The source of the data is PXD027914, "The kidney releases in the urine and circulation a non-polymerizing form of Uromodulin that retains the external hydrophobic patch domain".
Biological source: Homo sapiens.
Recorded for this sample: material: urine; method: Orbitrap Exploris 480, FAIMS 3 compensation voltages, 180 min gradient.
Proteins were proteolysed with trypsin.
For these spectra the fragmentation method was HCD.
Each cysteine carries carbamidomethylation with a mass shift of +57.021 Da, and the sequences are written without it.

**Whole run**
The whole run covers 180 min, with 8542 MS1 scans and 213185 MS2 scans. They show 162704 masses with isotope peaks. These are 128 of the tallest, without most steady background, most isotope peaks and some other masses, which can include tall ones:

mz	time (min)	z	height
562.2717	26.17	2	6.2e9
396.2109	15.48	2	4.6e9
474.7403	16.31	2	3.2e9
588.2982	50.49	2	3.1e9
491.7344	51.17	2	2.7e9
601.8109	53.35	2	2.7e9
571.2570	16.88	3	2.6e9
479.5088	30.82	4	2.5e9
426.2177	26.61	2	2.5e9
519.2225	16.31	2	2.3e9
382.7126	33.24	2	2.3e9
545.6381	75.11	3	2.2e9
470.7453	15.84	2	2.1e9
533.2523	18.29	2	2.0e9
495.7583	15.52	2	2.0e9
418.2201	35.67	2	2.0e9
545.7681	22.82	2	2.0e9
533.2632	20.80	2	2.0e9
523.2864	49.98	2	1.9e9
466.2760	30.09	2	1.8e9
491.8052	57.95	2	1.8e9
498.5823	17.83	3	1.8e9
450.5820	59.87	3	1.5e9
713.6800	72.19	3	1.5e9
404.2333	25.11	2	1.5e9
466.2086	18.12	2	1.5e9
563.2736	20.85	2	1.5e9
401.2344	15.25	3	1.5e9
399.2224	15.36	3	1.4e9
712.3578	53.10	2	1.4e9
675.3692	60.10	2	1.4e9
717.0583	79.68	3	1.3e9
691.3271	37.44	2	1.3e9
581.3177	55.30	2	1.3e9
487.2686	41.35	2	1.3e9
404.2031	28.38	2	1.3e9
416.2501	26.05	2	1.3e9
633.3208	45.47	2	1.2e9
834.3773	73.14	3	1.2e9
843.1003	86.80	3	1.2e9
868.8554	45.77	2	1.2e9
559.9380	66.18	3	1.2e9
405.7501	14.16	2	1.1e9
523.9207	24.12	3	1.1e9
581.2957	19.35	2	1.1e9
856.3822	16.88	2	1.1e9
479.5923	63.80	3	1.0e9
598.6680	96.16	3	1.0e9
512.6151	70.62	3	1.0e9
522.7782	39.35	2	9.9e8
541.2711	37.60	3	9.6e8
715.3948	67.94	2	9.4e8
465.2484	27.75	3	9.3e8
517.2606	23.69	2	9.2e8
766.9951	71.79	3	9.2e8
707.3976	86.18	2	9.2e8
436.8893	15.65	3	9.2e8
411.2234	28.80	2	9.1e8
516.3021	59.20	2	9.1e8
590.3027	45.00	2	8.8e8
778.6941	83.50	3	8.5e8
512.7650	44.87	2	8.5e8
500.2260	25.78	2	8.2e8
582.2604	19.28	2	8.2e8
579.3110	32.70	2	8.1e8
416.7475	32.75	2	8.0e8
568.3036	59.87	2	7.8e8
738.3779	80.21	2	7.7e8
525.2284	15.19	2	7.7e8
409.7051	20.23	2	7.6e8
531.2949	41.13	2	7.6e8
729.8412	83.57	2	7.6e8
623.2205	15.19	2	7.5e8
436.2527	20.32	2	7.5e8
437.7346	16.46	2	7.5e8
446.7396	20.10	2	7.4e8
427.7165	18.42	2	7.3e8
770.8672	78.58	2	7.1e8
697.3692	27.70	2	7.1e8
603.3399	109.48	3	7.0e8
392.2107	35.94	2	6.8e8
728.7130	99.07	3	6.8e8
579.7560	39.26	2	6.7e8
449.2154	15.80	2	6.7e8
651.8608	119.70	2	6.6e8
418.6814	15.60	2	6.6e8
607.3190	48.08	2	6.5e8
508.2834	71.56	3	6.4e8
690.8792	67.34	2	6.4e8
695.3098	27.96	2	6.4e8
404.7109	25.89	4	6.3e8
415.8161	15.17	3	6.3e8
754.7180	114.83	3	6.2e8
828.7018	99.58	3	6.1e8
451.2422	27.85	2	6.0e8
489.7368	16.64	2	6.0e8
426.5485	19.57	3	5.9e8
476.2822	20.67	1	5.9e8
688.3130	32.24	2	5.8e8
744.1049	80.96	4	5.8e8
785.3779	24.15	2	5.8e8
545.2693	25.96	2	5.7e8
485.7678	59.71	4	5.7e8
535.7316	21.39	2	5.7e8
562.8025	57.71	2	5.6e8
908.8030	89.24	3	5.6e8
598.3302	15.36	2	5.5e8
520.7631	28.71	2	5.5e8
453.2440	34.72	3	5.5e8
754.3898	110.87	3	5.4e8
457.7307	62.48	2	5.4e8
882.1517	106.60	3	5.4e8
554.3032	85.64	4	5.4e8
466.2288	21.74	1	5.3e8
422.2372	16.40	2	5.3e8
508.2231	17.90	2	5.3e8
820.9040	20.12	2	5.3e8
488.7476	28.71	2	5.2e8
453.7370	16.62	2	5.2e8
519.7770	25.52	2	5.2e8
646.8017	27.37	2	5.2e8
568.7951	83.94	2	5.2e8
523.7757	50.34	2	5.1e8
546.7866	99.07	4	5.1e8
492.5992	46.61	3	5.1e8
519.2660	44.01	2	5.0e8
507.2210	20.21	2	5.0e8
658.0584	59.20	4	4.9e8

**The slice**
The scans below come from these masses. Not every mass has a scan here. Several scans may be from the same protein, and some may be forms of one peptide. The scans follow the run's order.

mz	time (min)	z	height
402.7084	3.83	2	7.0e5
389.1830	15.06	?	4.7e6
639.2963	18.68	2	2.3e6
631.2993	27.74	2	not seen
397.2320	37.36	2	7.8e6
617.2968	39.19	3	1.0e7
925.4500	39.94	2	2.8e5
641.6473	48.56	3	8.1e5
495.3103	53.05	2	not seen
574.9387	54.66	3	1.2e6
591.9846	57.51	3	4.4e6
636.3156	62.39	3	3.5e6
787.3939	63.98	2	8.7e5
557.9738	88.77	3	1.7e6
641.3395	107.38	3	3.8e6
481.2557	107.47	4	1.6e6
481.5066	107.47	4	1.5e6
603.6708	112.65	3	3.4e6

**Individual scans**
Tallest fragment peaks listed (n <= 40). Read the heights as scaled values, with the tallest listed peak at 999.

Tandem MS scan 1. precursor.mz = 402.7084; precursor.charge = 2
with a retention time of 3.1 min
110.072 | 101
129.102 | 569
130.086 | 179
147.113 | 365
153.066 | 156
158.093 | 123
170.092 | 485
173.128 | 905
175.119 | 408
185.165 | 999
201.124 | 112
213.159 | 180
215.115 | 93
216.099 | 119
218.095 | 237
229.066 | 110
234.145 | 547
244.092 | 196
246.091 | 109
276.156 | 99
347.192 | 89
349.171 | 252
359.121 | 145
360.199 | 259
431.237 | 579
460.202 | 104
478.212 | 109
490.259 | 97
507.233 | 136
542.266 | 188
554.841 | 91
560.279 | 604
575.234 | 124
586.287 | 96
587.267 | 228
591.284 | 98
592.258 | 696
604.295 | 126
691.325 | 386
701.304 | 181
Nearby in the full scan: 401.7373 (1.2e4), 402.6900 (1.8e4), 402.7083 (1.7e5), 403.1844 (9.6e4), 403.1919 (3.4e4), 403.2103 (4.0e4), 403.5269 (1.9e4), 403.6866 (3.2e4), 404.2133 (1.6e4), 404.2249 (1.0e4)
Peak annotations: {"147.113": "y1+ +K", "234.145": "y2+ +S", "349.171": "y3+ +D", "478.212": "y4+ +E", "592.258": "y5+ +N", "691.325": "y6+ +V", "213.159": "b2+ +LV", "129.102": "y1-H2O+", "130.086": "y1-NH3+", "460.202": "y4-H2O+", "575.234": "y5-NH3+", "185.165": "a2+", "359.121": "internal-NED"}
First choice: LVNEDSK (confidence 0.99)

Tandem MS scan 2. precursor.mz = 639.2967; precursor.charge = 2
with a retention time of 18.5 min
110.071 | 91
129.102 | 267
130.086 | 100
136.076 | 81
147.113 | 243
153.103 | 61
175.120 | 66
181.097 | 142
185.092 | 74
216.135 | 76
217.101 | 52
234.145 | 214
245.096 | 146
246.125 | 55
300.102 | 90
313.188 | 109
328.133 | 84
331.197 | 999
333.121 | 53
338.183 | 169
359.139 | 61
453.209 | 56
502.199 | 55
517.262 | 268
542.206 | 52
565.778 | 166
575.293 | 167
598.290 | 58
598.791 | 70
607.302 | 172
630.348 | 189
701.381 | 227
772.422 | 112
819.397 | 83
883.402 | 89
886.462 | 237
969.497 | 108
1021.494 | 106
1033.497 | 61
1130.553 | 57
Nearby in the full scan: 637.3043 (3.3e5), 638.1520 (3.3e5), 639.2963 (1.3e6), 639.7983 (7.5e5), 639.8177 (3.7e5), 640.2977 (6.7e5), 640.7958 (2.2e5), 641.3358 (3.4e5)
Peak annotations: {"147.113": "y1+ +K", "234.145": "y2+ +S", "331.197": "y3+ +P", "517.262": "y5+ +GE", "630.348": "y6+ +L", "701.381": "y7+ +A", "772.422": "y8+ +A", "886.462": "y9+ +N", "1033.497": "y10+ +M[Oxidation]", "1130.553": "y11+ +P", "565.778": "y11++", "245.096": "b2+ +M[Oxidation]P", "129.102": "y1-H2O+", "130.086": "y1-NH3+", "216.135": "y2-H2O+", "313.188": "y3-H2O+", "969.497": "y10-CH4SO+", "181.097": "b2-CH4SO+", "328.133": "b3-CH4SO+", "883.402": "b9-CH4SO+", "217.101": "a2+", "607.302": "precursor-CH4SO++", "185.092": "internal-PS", "333.121": "internal-M[Oxidation]NA", "359.139": "internal-PM[Oxidation]N"}
First choice: M[Oxidation]PM[Oxidation]NAALGEPSK (confidence 0.99)

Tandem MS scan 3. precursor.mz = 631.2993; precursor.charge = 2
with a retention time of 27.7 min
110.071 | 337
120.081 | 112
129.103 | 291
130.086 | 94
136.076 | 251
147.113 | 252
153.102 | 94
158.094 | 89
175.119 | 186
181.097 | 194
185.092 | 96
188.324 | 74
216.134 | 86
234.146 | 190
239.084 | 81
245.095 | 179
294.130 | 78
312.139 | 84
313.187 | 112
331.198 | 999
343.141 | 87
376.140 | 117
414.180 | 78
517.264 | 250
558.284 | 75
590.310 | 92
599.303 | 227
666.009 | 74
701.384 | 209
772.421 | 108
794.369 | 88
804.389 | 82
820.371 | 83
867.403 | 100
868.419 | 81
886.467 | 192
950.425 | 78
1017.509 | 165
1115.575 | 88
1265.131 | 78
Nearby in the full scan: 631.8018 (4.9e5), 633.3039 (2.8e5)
Compared with scan 2, the neutral mass is about 15.99 Da lighter. Shared peaks include scan 2's b2+, y1+, y2+, y3+, y5+, y7+, y8+ and y9+. Shifted by that mass: that scan's y10+ to 1017.509.
Peak annotations: {"147.113": "y1+ +K", "234.146": "y2+ +S", "331.198": "y3+ +P", "517.264": "y5+ +GE", "701.384": "y7+ +AL", "772.421": "y8+ +A", "886.467": "y9+ +N", "1017.509": "y10+ +M", "245.095": "b2+ +M[Oxidation]P", "376.140": "b3+ +M", "129.103": "y1-H2O+", "130.086": "y1-NH3+", "216.134": "y2-H2O+", "313.187": "y3-H2O+", "181.097": "b2-CH4SO+", "312.139": "b3-CH4SO+", "867.403": "b9-CH4SO+", "599.303": "precursor-CH4SO++", "185.092": "internal-PS", "414.180": "internal-PMNA"}
First choice: M[Oxidation]PMNAALGEPSK (confidence 0.99)

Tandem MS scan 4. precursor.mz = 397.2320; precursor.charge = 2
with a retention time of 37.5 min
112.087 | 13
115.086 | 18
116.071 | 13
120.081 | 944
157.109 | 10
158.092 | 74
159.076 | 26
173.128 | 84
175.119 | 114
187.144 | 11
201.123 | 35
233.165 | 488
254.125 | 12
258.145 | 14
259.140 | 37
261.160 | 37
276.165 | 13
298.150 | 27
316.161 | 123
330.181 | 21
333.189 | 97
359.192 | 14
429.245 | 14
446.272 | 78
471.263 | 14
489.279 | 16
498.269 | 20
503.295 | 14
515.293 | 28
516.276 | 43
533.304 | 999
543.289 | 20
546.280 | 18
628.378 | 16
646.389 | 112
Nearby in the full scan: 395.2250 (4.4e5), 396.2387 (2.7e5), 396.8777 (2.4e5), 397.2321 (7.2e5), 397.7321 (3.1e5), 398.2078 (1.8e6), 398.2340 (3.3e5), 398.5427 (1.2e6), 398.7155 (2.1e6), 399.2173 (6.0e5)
Peak annotations: {"175.119": "y1+ +R", "276.165": "y2+ +T", "333.189": "y3+ +G", "446.272": "y4+ +I", "533.304": "y5+ +S", "646.389": "y6+ +I", "261.160": "b2+ +FI", "157.109": "y1-H2O+", "158.092": "y1-NH3+", "259.140": "y2-NH3+", "316.161": "y3-NH3+", "429.245": "y4-NH3+", "515.293": "y5-H2O+", "516.276": "y5-NH3+", "628.378": "y6-H2O+", "330.181": "b3-H2O+", "233.165": "a2+", "159.076": "internal-GT", "173.128": "internal-IS-CO", "201.123": "internal-IS", "258.145": "internal-SIG", "359.192": "internal-SIGT", "112.087": "Imm-R-NH3", "120.081": "Imm-F"}
First choice: FISIGTR (confidence 0.99)

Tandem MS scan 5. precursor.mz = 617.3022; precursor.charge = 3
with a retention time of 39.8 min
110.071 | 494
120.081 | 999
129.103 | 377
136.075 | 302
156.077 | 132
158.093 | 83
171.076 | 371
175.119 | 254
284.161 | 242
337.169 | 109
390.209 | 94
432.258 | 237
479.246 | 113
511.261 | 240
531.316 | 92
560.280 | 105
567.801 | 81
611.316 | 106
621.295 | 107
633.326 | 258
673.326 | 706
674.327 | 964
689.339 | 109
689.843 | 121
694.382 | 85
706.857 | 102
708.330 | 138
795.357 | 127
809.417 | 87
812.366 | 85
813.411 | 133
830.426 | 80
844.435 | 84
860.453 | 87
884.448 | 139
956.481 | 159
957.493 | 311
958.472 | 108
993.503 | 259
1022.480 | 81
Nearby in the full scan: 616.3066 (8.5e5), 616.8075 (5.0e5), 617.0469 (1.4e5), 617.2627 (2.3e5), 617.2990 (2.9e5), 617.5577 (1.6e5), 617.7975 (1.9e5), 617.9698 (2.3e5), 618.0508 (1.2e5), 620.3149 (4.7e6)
Peak annotations: {"175.119": "y1+ +R", "432.258": "y4+ +GIS", "531.316": "y5+ +V", "694.382": "y6+ +Y", "809.417": "y7+ +D", "812.366": "b8+", "158.093": "y1-NH3+", "511.261": "y10-NH3++", "795.357": "b8-NH3+", "136.075": "Imm-Y"}
First choice: KTDPPSADAGTDYVGISR (confidence 0.90)

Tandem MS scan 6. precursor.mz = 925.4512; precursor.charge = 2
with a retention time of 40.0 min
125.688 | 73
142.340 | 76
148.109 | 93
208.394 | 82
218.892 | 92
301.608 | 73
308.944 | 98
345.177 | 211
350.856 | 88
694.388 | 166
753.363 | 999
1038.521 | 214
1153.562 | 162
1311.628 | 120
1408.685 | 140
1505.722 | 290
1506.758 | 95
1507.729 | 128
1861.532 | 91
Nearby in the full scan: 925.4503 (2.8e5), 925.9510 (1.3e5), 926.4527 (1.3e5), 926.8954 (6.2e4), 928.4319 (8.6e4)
Peak annotations: {"694.388": "y6+", "1038.521": "y10+", "1153.562": "y11+ +D", "1311.628": "y13+ +SA", "1408.685": "y14+ +P", "1505.722": "y15+ +P", "753.363": "y15++", "345.177": "b3+ +KTD"}
First choice: KTDPPSADAGTDYVGISR (confidence 0.90)

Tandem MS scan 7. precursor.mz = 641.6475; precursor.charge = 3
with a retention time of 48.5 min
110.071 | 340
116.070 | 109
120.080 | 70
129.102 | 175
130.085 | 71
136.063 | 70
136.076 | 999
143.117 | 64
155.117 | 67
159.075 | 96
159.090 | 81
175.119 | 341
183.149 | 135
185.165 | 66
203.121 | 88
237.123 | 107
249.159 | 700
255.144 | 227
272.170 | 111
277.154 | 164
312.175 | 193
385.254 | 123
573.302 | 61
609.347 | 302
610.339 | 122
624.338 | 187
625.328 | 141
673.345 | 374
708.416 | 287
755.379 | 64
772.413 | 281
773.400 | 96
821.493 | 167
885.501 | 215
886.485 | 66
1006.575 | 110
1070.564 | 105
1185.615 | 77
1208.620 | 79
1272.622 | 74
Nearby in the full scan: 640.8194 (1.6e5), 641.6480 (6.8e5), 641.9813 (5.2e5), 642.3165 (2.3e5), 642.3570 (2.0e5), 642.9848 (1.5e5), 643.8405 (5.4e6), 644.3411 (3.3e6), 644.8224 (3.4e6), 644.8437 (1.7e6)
Peak annotations: {"175.119": "y1+ +R", "312.175": "y2+ +H", "673.345": "y5+ +TM[Oxidation]I", "772.413": "y6+ +V", "885.501": "y7+ +I", "1070.564": "y9+ +GQ", "1185.615": "y10+ +D", "1272.622": "y11+ +S", "277.154": "b2+ +IY", "609.347": "y5-CH4SO+", "708.416": "y6-CH4SO+", "755.379": "y6-NH3+", "821.493": "y7-CH4SO+", "1006.575": "y9-CH4SO+", "249.159": "a2+", "159.075": "internal-TG", "110.071": "Imm-H", "136.076": "Imm-Y"}
First choice: IYTGSESDGQIVTM[Oxidation]IHR (confidence 0.99)

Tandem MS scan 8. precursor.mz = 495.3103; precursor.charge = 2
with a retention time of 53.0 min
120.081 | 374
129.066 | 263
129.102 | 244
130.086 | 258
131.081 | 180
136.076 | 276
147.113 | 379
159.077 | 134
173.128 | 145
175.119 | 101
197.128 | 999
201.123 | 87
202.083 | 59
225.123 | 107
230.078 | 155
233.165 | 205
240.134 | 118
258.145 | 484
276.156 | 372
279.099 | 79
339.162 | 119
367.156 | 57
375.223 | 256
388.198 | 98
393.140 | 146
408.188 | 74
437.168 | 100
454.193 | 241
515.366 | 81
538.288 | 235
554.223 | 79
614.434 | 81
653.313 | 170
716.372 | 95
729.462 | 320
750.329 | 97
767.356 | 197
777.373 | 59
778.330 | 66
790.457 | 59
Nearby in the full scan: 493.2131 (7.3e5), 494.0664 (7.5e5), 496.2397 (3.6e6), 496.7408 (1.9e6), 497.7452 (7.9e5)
Peak annotations: {"175.119": "y1+ +R", "515.366": "y4+ +VLK", "614.434": "y5+ +V", "729.462": "y6+ +D", "233.165": "a2+", "120.081": "Imm-F"}
First choice: FLDVVLKR (confidence 0.98)

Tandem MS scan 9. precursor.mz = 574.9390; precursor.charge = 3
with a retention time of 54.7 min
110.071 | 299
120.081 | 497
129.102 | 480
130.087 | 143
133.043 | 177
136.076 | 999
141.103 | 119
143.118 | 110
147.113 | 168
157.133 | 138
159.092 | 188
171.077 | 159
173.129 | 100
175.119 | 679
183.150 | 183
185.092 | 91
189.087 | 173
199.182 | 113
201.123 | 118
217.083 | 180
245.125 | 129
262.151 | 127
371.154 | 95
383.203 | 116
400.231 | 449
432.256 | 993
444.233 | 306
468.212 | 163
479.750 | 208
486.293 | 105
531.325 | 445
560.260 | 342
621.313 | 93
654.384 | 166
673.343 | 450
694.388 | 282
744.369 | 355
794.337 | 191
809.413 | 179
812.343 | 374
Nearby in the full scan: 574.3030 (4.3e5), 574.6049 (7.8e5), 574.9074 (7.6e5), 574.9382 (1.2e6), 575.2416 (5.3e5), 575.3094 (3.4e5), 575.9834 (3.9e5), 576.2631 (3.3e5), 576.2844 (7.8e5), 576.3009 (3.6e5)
Peak annotations: {"175.119": "y1+ +R", "262.151": "y2+ +S", "432.256": "y4+ +GI", "531.325": "y5+ +V", "694.388": "y6+ +Y", "809.413": "y7+ +D", "217.083": "b2+ +TD", "812.343": "b9+", "245.125": "y2-NH3+", "794.337": "b9-H2O+", "189.087": "a2+", "173.129": "internal-IS-CO", "185.092": "internal-PS", "201.123": "internal-IS", "371.154": "internal-PSAD", "468.212": "internal-PPSAD", "136.076": "Imm-Y"}
First choice: TDPPSADAGTDYVGISR via the M+1 peak (confidence 0.99)

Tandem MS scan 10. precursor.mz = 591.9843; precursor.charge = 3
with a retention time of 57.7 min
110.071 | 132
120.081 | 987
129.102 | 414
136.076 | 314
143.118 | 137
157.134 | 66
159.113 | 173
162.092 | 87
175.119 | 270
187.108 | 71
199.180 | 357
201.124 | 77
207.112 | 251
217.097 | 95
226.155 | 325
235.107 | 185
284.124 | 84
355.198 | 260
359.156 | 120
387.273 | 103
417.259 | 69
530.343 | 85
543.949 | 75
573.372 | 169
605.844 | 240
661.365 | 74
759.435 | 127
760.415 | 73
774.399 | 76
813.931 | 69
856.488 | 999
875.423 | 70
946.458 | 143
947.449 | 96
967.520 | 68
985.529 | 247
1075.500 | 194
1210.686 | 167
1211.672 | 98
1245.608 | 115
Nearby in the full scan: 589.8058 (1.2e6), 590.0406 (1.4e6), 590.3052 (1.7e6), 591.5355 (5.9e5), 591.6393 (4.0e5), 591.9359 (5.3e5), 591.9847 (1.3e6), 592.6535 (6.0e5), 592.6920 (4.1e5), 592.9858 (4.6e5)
Peak annotations: {"175.119": "y1+ +R", "387.273": "y3+ +VI", "573.372": "y5+ +SV", "759.435": "y7+ +GE", "856.488": "y8+ +P", "985.529": "y9+ +E", "1210.686": "y11+ +PK", "605.844": "y11++", "813.931": "y15++", "235.107": "b2+ +FS", "967.520": "y9-H2O+", "661.365": "y12-H2O++", "217.097": "b2-H2O+", "207.112": "a2+", "159.113": "internal-SV-CO", "187.108": "internal-SV", "201.124": "internal-VT", "226.155": "internal-PK", "284.124": "internal-EPG", "355.198": "internal-EPK", "120.081": "Imm-F"}
First choice: FSVTEPKEPGESVVIR (confidence 0.99)

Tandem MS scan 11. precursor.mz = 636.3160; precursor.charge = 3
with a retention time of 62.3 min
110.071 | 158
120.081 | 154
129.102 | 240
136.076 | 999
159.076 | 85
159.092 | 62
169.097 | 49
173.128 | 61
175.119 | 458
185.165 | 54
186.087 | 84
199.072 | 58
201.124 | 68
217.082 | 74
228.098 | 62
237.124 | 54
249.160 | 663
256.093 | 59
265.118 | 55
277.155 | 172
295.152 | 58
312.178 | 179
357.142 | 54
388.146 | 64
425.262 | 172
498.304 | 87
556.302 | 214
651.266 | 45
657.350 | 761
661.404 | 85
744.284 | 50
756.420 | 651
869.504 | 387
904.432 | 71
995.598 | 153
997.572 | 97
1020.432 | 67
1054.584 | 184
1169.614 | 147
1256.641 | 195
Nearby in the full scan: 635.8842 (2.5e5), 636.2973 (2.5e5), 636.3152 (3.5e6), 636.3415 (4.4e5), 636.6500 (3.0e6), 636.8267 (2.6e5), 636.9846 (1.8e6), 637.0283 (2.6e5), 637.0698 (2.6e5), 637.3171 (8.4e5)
Relative to scan 7, this peptide measures about 15.99 Da lighter. Shared peaks include that scan's b2+, y1+ and y2+. Moved by the same mass: that scan's y5+ to 657.350, y6+ to 756.420, y7+ to 869.504, y9+ to 1054.584, y10+ to 1169.614.
Peak annotations: {"175.119": "y1+ +R", "312.178": "y2+ +H", "425.262": "y3+ +I", "556.302": "y4+ +M", "657.350": "y5+ +T", "756.420": "y6+ +V", "869.504": "y7+ +I", "997.572": "y8+ +Q", "1054.584": "y9+ +G", "1169.614": "y10+ +D", "1256.641": "y11+ +S", "277.155": "b2+ +IY", "295.152": "y2-NH3+", "1020.432": "b10-H2O+", "249.160": "a2+", "159.076": "internal-TG", "173.128": "internal-VT-CO", "186.087": "internal-GQ", "199.072": "internal-SE-H2O", "201.124": "internal-VT", "217.082": "internal-SE", "237.124": "internal-YT-CO", "265.118": "internal-YT", "388.146": "internal-SDGQ", "110.071": "Imm-H", "136.076": "Imm-Y"}
First choice: IYTGSESDGQIVTMIHR (confidence 0.99)

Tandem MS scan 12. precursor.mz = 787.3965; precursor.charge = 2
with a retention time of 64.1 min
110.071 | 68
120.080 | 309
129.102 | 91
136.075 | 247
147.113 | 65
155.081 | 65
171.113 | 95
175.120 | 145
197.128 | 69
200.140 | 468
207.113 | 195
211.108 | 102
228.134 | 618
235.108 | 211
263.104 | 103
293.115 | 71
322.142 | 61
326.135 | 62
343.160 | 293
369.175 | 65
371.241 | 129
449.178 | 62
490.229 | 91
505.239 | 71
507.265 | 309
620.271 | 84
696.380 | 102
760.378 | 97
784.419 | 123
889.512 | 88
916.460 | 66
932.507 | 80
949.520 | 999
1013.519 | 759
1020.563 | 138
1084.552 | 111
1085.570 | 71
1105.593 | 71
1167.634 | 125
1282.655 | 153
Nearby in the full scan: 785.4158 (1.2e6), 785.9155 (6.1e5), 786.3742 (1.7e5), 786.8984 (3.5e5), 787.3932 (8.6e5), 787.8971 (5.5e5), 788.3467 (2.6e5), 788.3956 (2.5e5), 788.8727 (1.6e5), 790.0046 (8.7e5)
Peak annotations: {"175.120": "y1+ +R", "371.241": "y3+ +PV", "760.378": "y6+ +NM[Oxidation]Q", "916.460": "y8+ +GV", "1013.519": "y9+ +P", "507.265": "y9++", "1084.552": "y10+ +A", "228.134": "b2+ +NL", "343.160": "b3+ +D", "490.229": "b4+ +F", "696.380": "y6-CH4SO+", "949.520": "y9-CH4SO+", "1020.563": "y10-CH4SO+", "1167.634": "y11-CH4SO+", "1282.655": "y12-CH4SO+", "211.108": "b2-NH3+", "326.135": "b3-NH3+", "200.140": "a2+", "155.081": "internal-PG", "197.128": "internal-PV", "235.108": "internal-DF-CO", "263.104": "internal-DF", "120.080": "Imm-F"}
First choice: NLDFAPGVNM[Oxidation]QPVR (confidence 0.99)

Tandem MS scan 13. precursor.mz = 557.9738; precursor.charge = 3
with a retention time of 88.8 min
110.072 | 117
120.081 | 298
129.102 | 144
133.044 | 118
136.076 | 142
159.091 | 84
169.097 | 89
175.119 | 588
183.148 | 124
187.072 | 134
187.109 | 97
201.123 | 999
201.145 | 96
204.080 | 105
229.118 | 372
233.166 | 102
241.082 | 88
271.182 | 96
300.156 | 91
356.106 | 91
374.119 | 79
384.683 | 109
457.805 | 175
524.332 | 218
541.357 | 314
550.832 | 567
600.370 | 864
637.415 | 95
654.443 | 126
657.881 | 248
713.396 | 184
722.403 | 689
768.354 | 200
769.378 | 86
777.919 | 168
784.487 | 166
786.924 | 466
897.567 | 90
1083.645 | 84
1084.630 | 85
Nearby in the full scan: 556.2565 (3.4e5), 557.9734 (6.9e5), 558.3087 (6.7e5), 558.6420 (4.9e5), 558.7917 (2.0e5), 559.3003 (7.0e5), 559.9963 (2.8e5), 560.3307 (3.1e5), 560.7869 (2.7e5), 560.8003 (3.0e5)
Peak annotations: {"175.119": "y1+ +R", "541.357": "y4+ +PIR", "271.182": "y4++", "654.443": "y5+ +I", "457.805": "y7++ +LF", "550.832": "y9++ +GE", "600.370": "y10++ +V", "657.881": "y11++ +D", "722.403": "y12++ +E", "786.924": "y13++ +E", "229.118": "b2+ +VE", "524.332": "y4-NH3+", "637.415": "y5-NH3+", "784.487": "y6-NH3+", "897.567": "y7-NH3+", "1083.645": "y9-NH3+", "713.396": "y12-H2O++", "777.919": "y13-H2O++", "201.123": "a2+", "187.072": "internal-GE", "300.156": "internal-GEL", "374.119": "internal-EED", "120.081": "Imm-F"}
First choice: VEEDVGELFIPIRR (confidence 0.99)

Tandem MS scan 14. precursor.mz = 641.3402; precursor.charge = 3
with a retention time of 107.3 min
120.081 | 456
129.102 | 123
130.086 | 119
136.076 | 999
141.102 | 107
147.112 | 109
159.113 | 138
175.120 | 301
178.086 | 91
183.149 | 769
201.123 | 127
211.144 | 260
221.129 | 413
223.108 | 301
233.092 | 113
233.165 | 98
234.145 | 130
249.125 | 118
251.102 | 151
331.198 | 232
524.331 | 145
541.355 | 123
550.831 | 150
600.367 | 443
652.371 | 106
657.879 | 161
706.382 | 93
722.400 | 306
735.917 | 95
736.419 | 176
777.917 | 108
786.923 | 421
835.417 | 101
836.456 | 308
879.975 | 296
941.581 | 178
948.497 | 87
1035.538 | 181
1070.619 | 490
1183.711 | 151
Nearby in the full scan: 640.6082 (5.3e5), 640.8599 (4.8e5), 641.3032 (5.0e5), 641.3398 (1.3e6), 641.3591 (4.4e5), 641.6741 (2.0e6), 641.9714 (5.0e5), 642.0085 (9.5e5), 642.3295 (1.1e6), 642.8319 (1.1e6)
Compared with scan 13, the neutral mass is about 250.10 Da heavier. The peaks in common include that scan's y1+, y4+, y9++, y10++, y11++, y12++ and y13++.
Peak annotations: {"175.120": "y1+ +R", "541.355": "y4+ +PIR", "550.831": "y9++", "600.367": "y10++ +V", "657.879": "y11++ +D", "722.400": "y12++ +E", "786.923": "y13++ +E", "836.456": "y14++ +V", "879.975": "y15++ +S", "251.102": "b2+ +YS", "524.331": "y4-NH3+", "777.917": "y13-H2O++", "233.092": "b2-H2O+", "223.108": "a2+", "183.149": "internal-IP-CO", "211.144": "internal-IP", "120.081": "Imm-F", "136.076": "Imm-Y"}
First choice: YSVEEDVGELFIPIRR (confidence 0.99)
Probable co-eluting peptide: TFSLEFLDPSK [z=2] - y1+ 147.112, y2+ 234.145, b2+ 249.125, y3+ 331.198, y7+ 835.417, y8+ 948.497, y9+ 1035.538

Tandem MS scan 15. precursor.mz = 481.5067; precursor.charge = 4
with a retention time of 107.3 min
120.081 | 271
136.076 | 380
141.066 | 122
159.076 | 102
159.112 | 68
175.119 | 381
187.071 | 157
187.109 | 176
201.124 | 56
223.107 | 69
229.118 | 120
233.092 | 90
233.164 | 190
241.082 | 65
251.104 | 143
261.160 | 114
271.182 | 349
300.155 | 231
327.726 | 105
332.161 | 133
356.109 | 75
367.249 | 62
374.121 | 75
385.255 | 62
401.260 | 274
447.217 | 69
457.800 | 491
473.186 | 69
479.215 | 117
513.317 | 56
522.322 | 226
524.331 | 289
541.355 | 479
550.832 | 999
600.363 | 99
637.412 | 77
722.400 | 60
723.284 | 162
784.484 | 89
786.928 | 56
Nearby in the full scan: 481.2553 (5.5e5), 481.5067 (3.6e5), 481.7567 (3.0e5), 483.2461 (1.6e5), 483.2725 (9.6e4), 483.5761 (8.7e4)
Peak annotations: {"175.119": "y1+ +R", "541.355": "y4+ +PIR", "271.182": "y4++", "327.726": "y5++ +I", "401.260": "y6++ +F", "457.800": "y7++ +L", "522.322": "y8++ +E", "550.832": "y9++ +G", "600.363": "y10++ +V", "722.400": "y12++ +ED", "786.928": "y13++ +E", "251.104": "b2+ +YS", "479.215": "b4+ +VE", "723.284": "b6+ +ED", "524.331": "y4-NH3+", "637.412": "y5-NH3+", "784.484": "y6-NH3+", "513.317": "y8-H2O++", "233.092": "b2-H2O+", "332.161": "b3-H2O+", "223.107": "a2+", "159.076": "internal-GE-CO", "159.112": "internal-SV-CO", "187.071": "internal-GE", "187.109": "internal-SV", "201.124": "internal-VE-CO", "229.118": "internal-VE", "233.164": "internal-LF-CO", "261.160": "internal-LF", "300.155": "internal-GEL", "356.109": "internal-EED-H2O", "374.121": "internal-EED", "473.186": "internal-VEED", "120.081": "Imm-F", "136.076": "Imm-Y"}
First choice: YSVEEDVGELFIPIRR via the M+1 peak (confidence 0.99)

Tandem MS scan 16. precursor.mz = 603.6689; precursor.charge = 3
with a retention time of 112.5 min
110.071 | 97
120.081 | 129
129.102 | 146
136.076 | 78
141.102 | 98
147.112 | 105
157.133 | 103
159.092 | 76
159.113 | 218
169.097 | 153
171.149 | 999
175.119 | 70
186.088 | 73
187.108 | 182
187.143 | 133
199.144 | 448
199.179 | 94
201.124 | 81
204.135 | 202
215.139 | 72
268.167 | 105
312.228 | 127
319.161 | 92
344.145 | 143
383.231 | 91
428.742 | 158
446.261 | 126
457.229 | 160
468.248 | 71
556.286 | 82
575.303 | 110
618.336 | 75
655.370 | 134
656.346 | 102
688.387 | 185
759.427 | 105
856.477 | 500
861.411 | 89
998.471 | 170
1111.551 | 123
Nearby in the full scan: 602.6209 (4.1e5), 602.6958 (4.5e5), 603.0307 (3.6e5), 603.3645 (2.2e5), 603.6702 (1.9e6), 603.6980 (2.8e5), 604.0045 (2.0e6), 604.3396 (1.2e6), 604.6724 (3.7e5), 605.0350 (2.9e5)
Peak annotations: {"147.112": "y1+ +K", "446.261": "y4+ +GIE", "575.303": "y5+ +E", "688.387": "y6+ +L", "759.427": "y7+ +A", "856.477": "y8+ +P", "428.742": "y8++", "199.144": "b2+ +VV", "312.228": "b3+ +I", "655.370": "b6+ +LDD", "129.102": "y1-H2O+", "171.149": "a2+", "141.102": "internal-PA-CO", "169.097": "internal-PA", "186.088": "internal-GQ", "344.145": "internal-LDD", "457.229": "internal-ILDD", "468.248": "internal-PALEG"}
First choice: VVILDDLGQPALEGIEK (confidence 0.99)

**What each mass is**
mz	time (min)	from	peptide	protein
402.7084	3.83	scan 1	LVNEDSK	FREM2
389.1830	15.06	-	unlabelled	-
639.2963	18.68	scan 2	M[Oxidation]PM[Oxidation]NAALGEPSK	FREM2
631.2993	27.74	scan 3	M[Oxidation]PMNAALGEPSK	FREM2
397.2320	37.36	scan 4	FISIGTR	FREM2
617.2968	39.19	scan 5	KTDPPSADAGTDYVGISR	FREM2
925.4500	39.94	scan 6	KTDPPSADAGTDYVGISR	FREM2
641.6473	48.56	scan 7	IYTGSESDGQIVTM[Oxidation]IHR	FREM2
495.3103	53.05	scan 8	FLDVVLKR	FREM2
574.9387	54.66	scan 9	TDPPSADAGTDYVGISR via the M+1 peak	FREM2
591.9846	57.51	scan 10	FSVTEPKEPGESVVIR	FREM2
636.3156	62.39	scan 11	IYTGSESDGQIVTMIHR	FREM2
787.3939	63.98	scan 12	NLDFAPGVNM[Oxidation]QPVR	FREM2
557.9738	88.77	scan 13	VEEDVGELFIPIRR	FREM2
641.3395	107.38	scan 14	YSVEEDVGELFIPIRR	FREM2
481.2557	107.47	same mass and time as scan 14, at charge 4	YSVEEDVGELFIPIRR	FREM2
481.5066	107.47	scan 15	YSVEEDVGELFIPIRR via the M+1 peak	FREM2
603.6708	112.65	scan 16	VVILDDLGQPALEGIEK	FREM2

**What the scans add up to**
- Scans 1, 2, 3, 4, 5, 6, 7, 8, 9, 10, 11, 12, 13, 14, 15 and 16: 12 peptides of FRAS1-related extracellular matrix protein 2 (FREM2, Q5SZK8). These scans cover residues 1779-1793, 1802-1808, 1891-1906, 2049-2097, 2104-2115, 2136-2152 and 2258-2273 of its 3169 residues.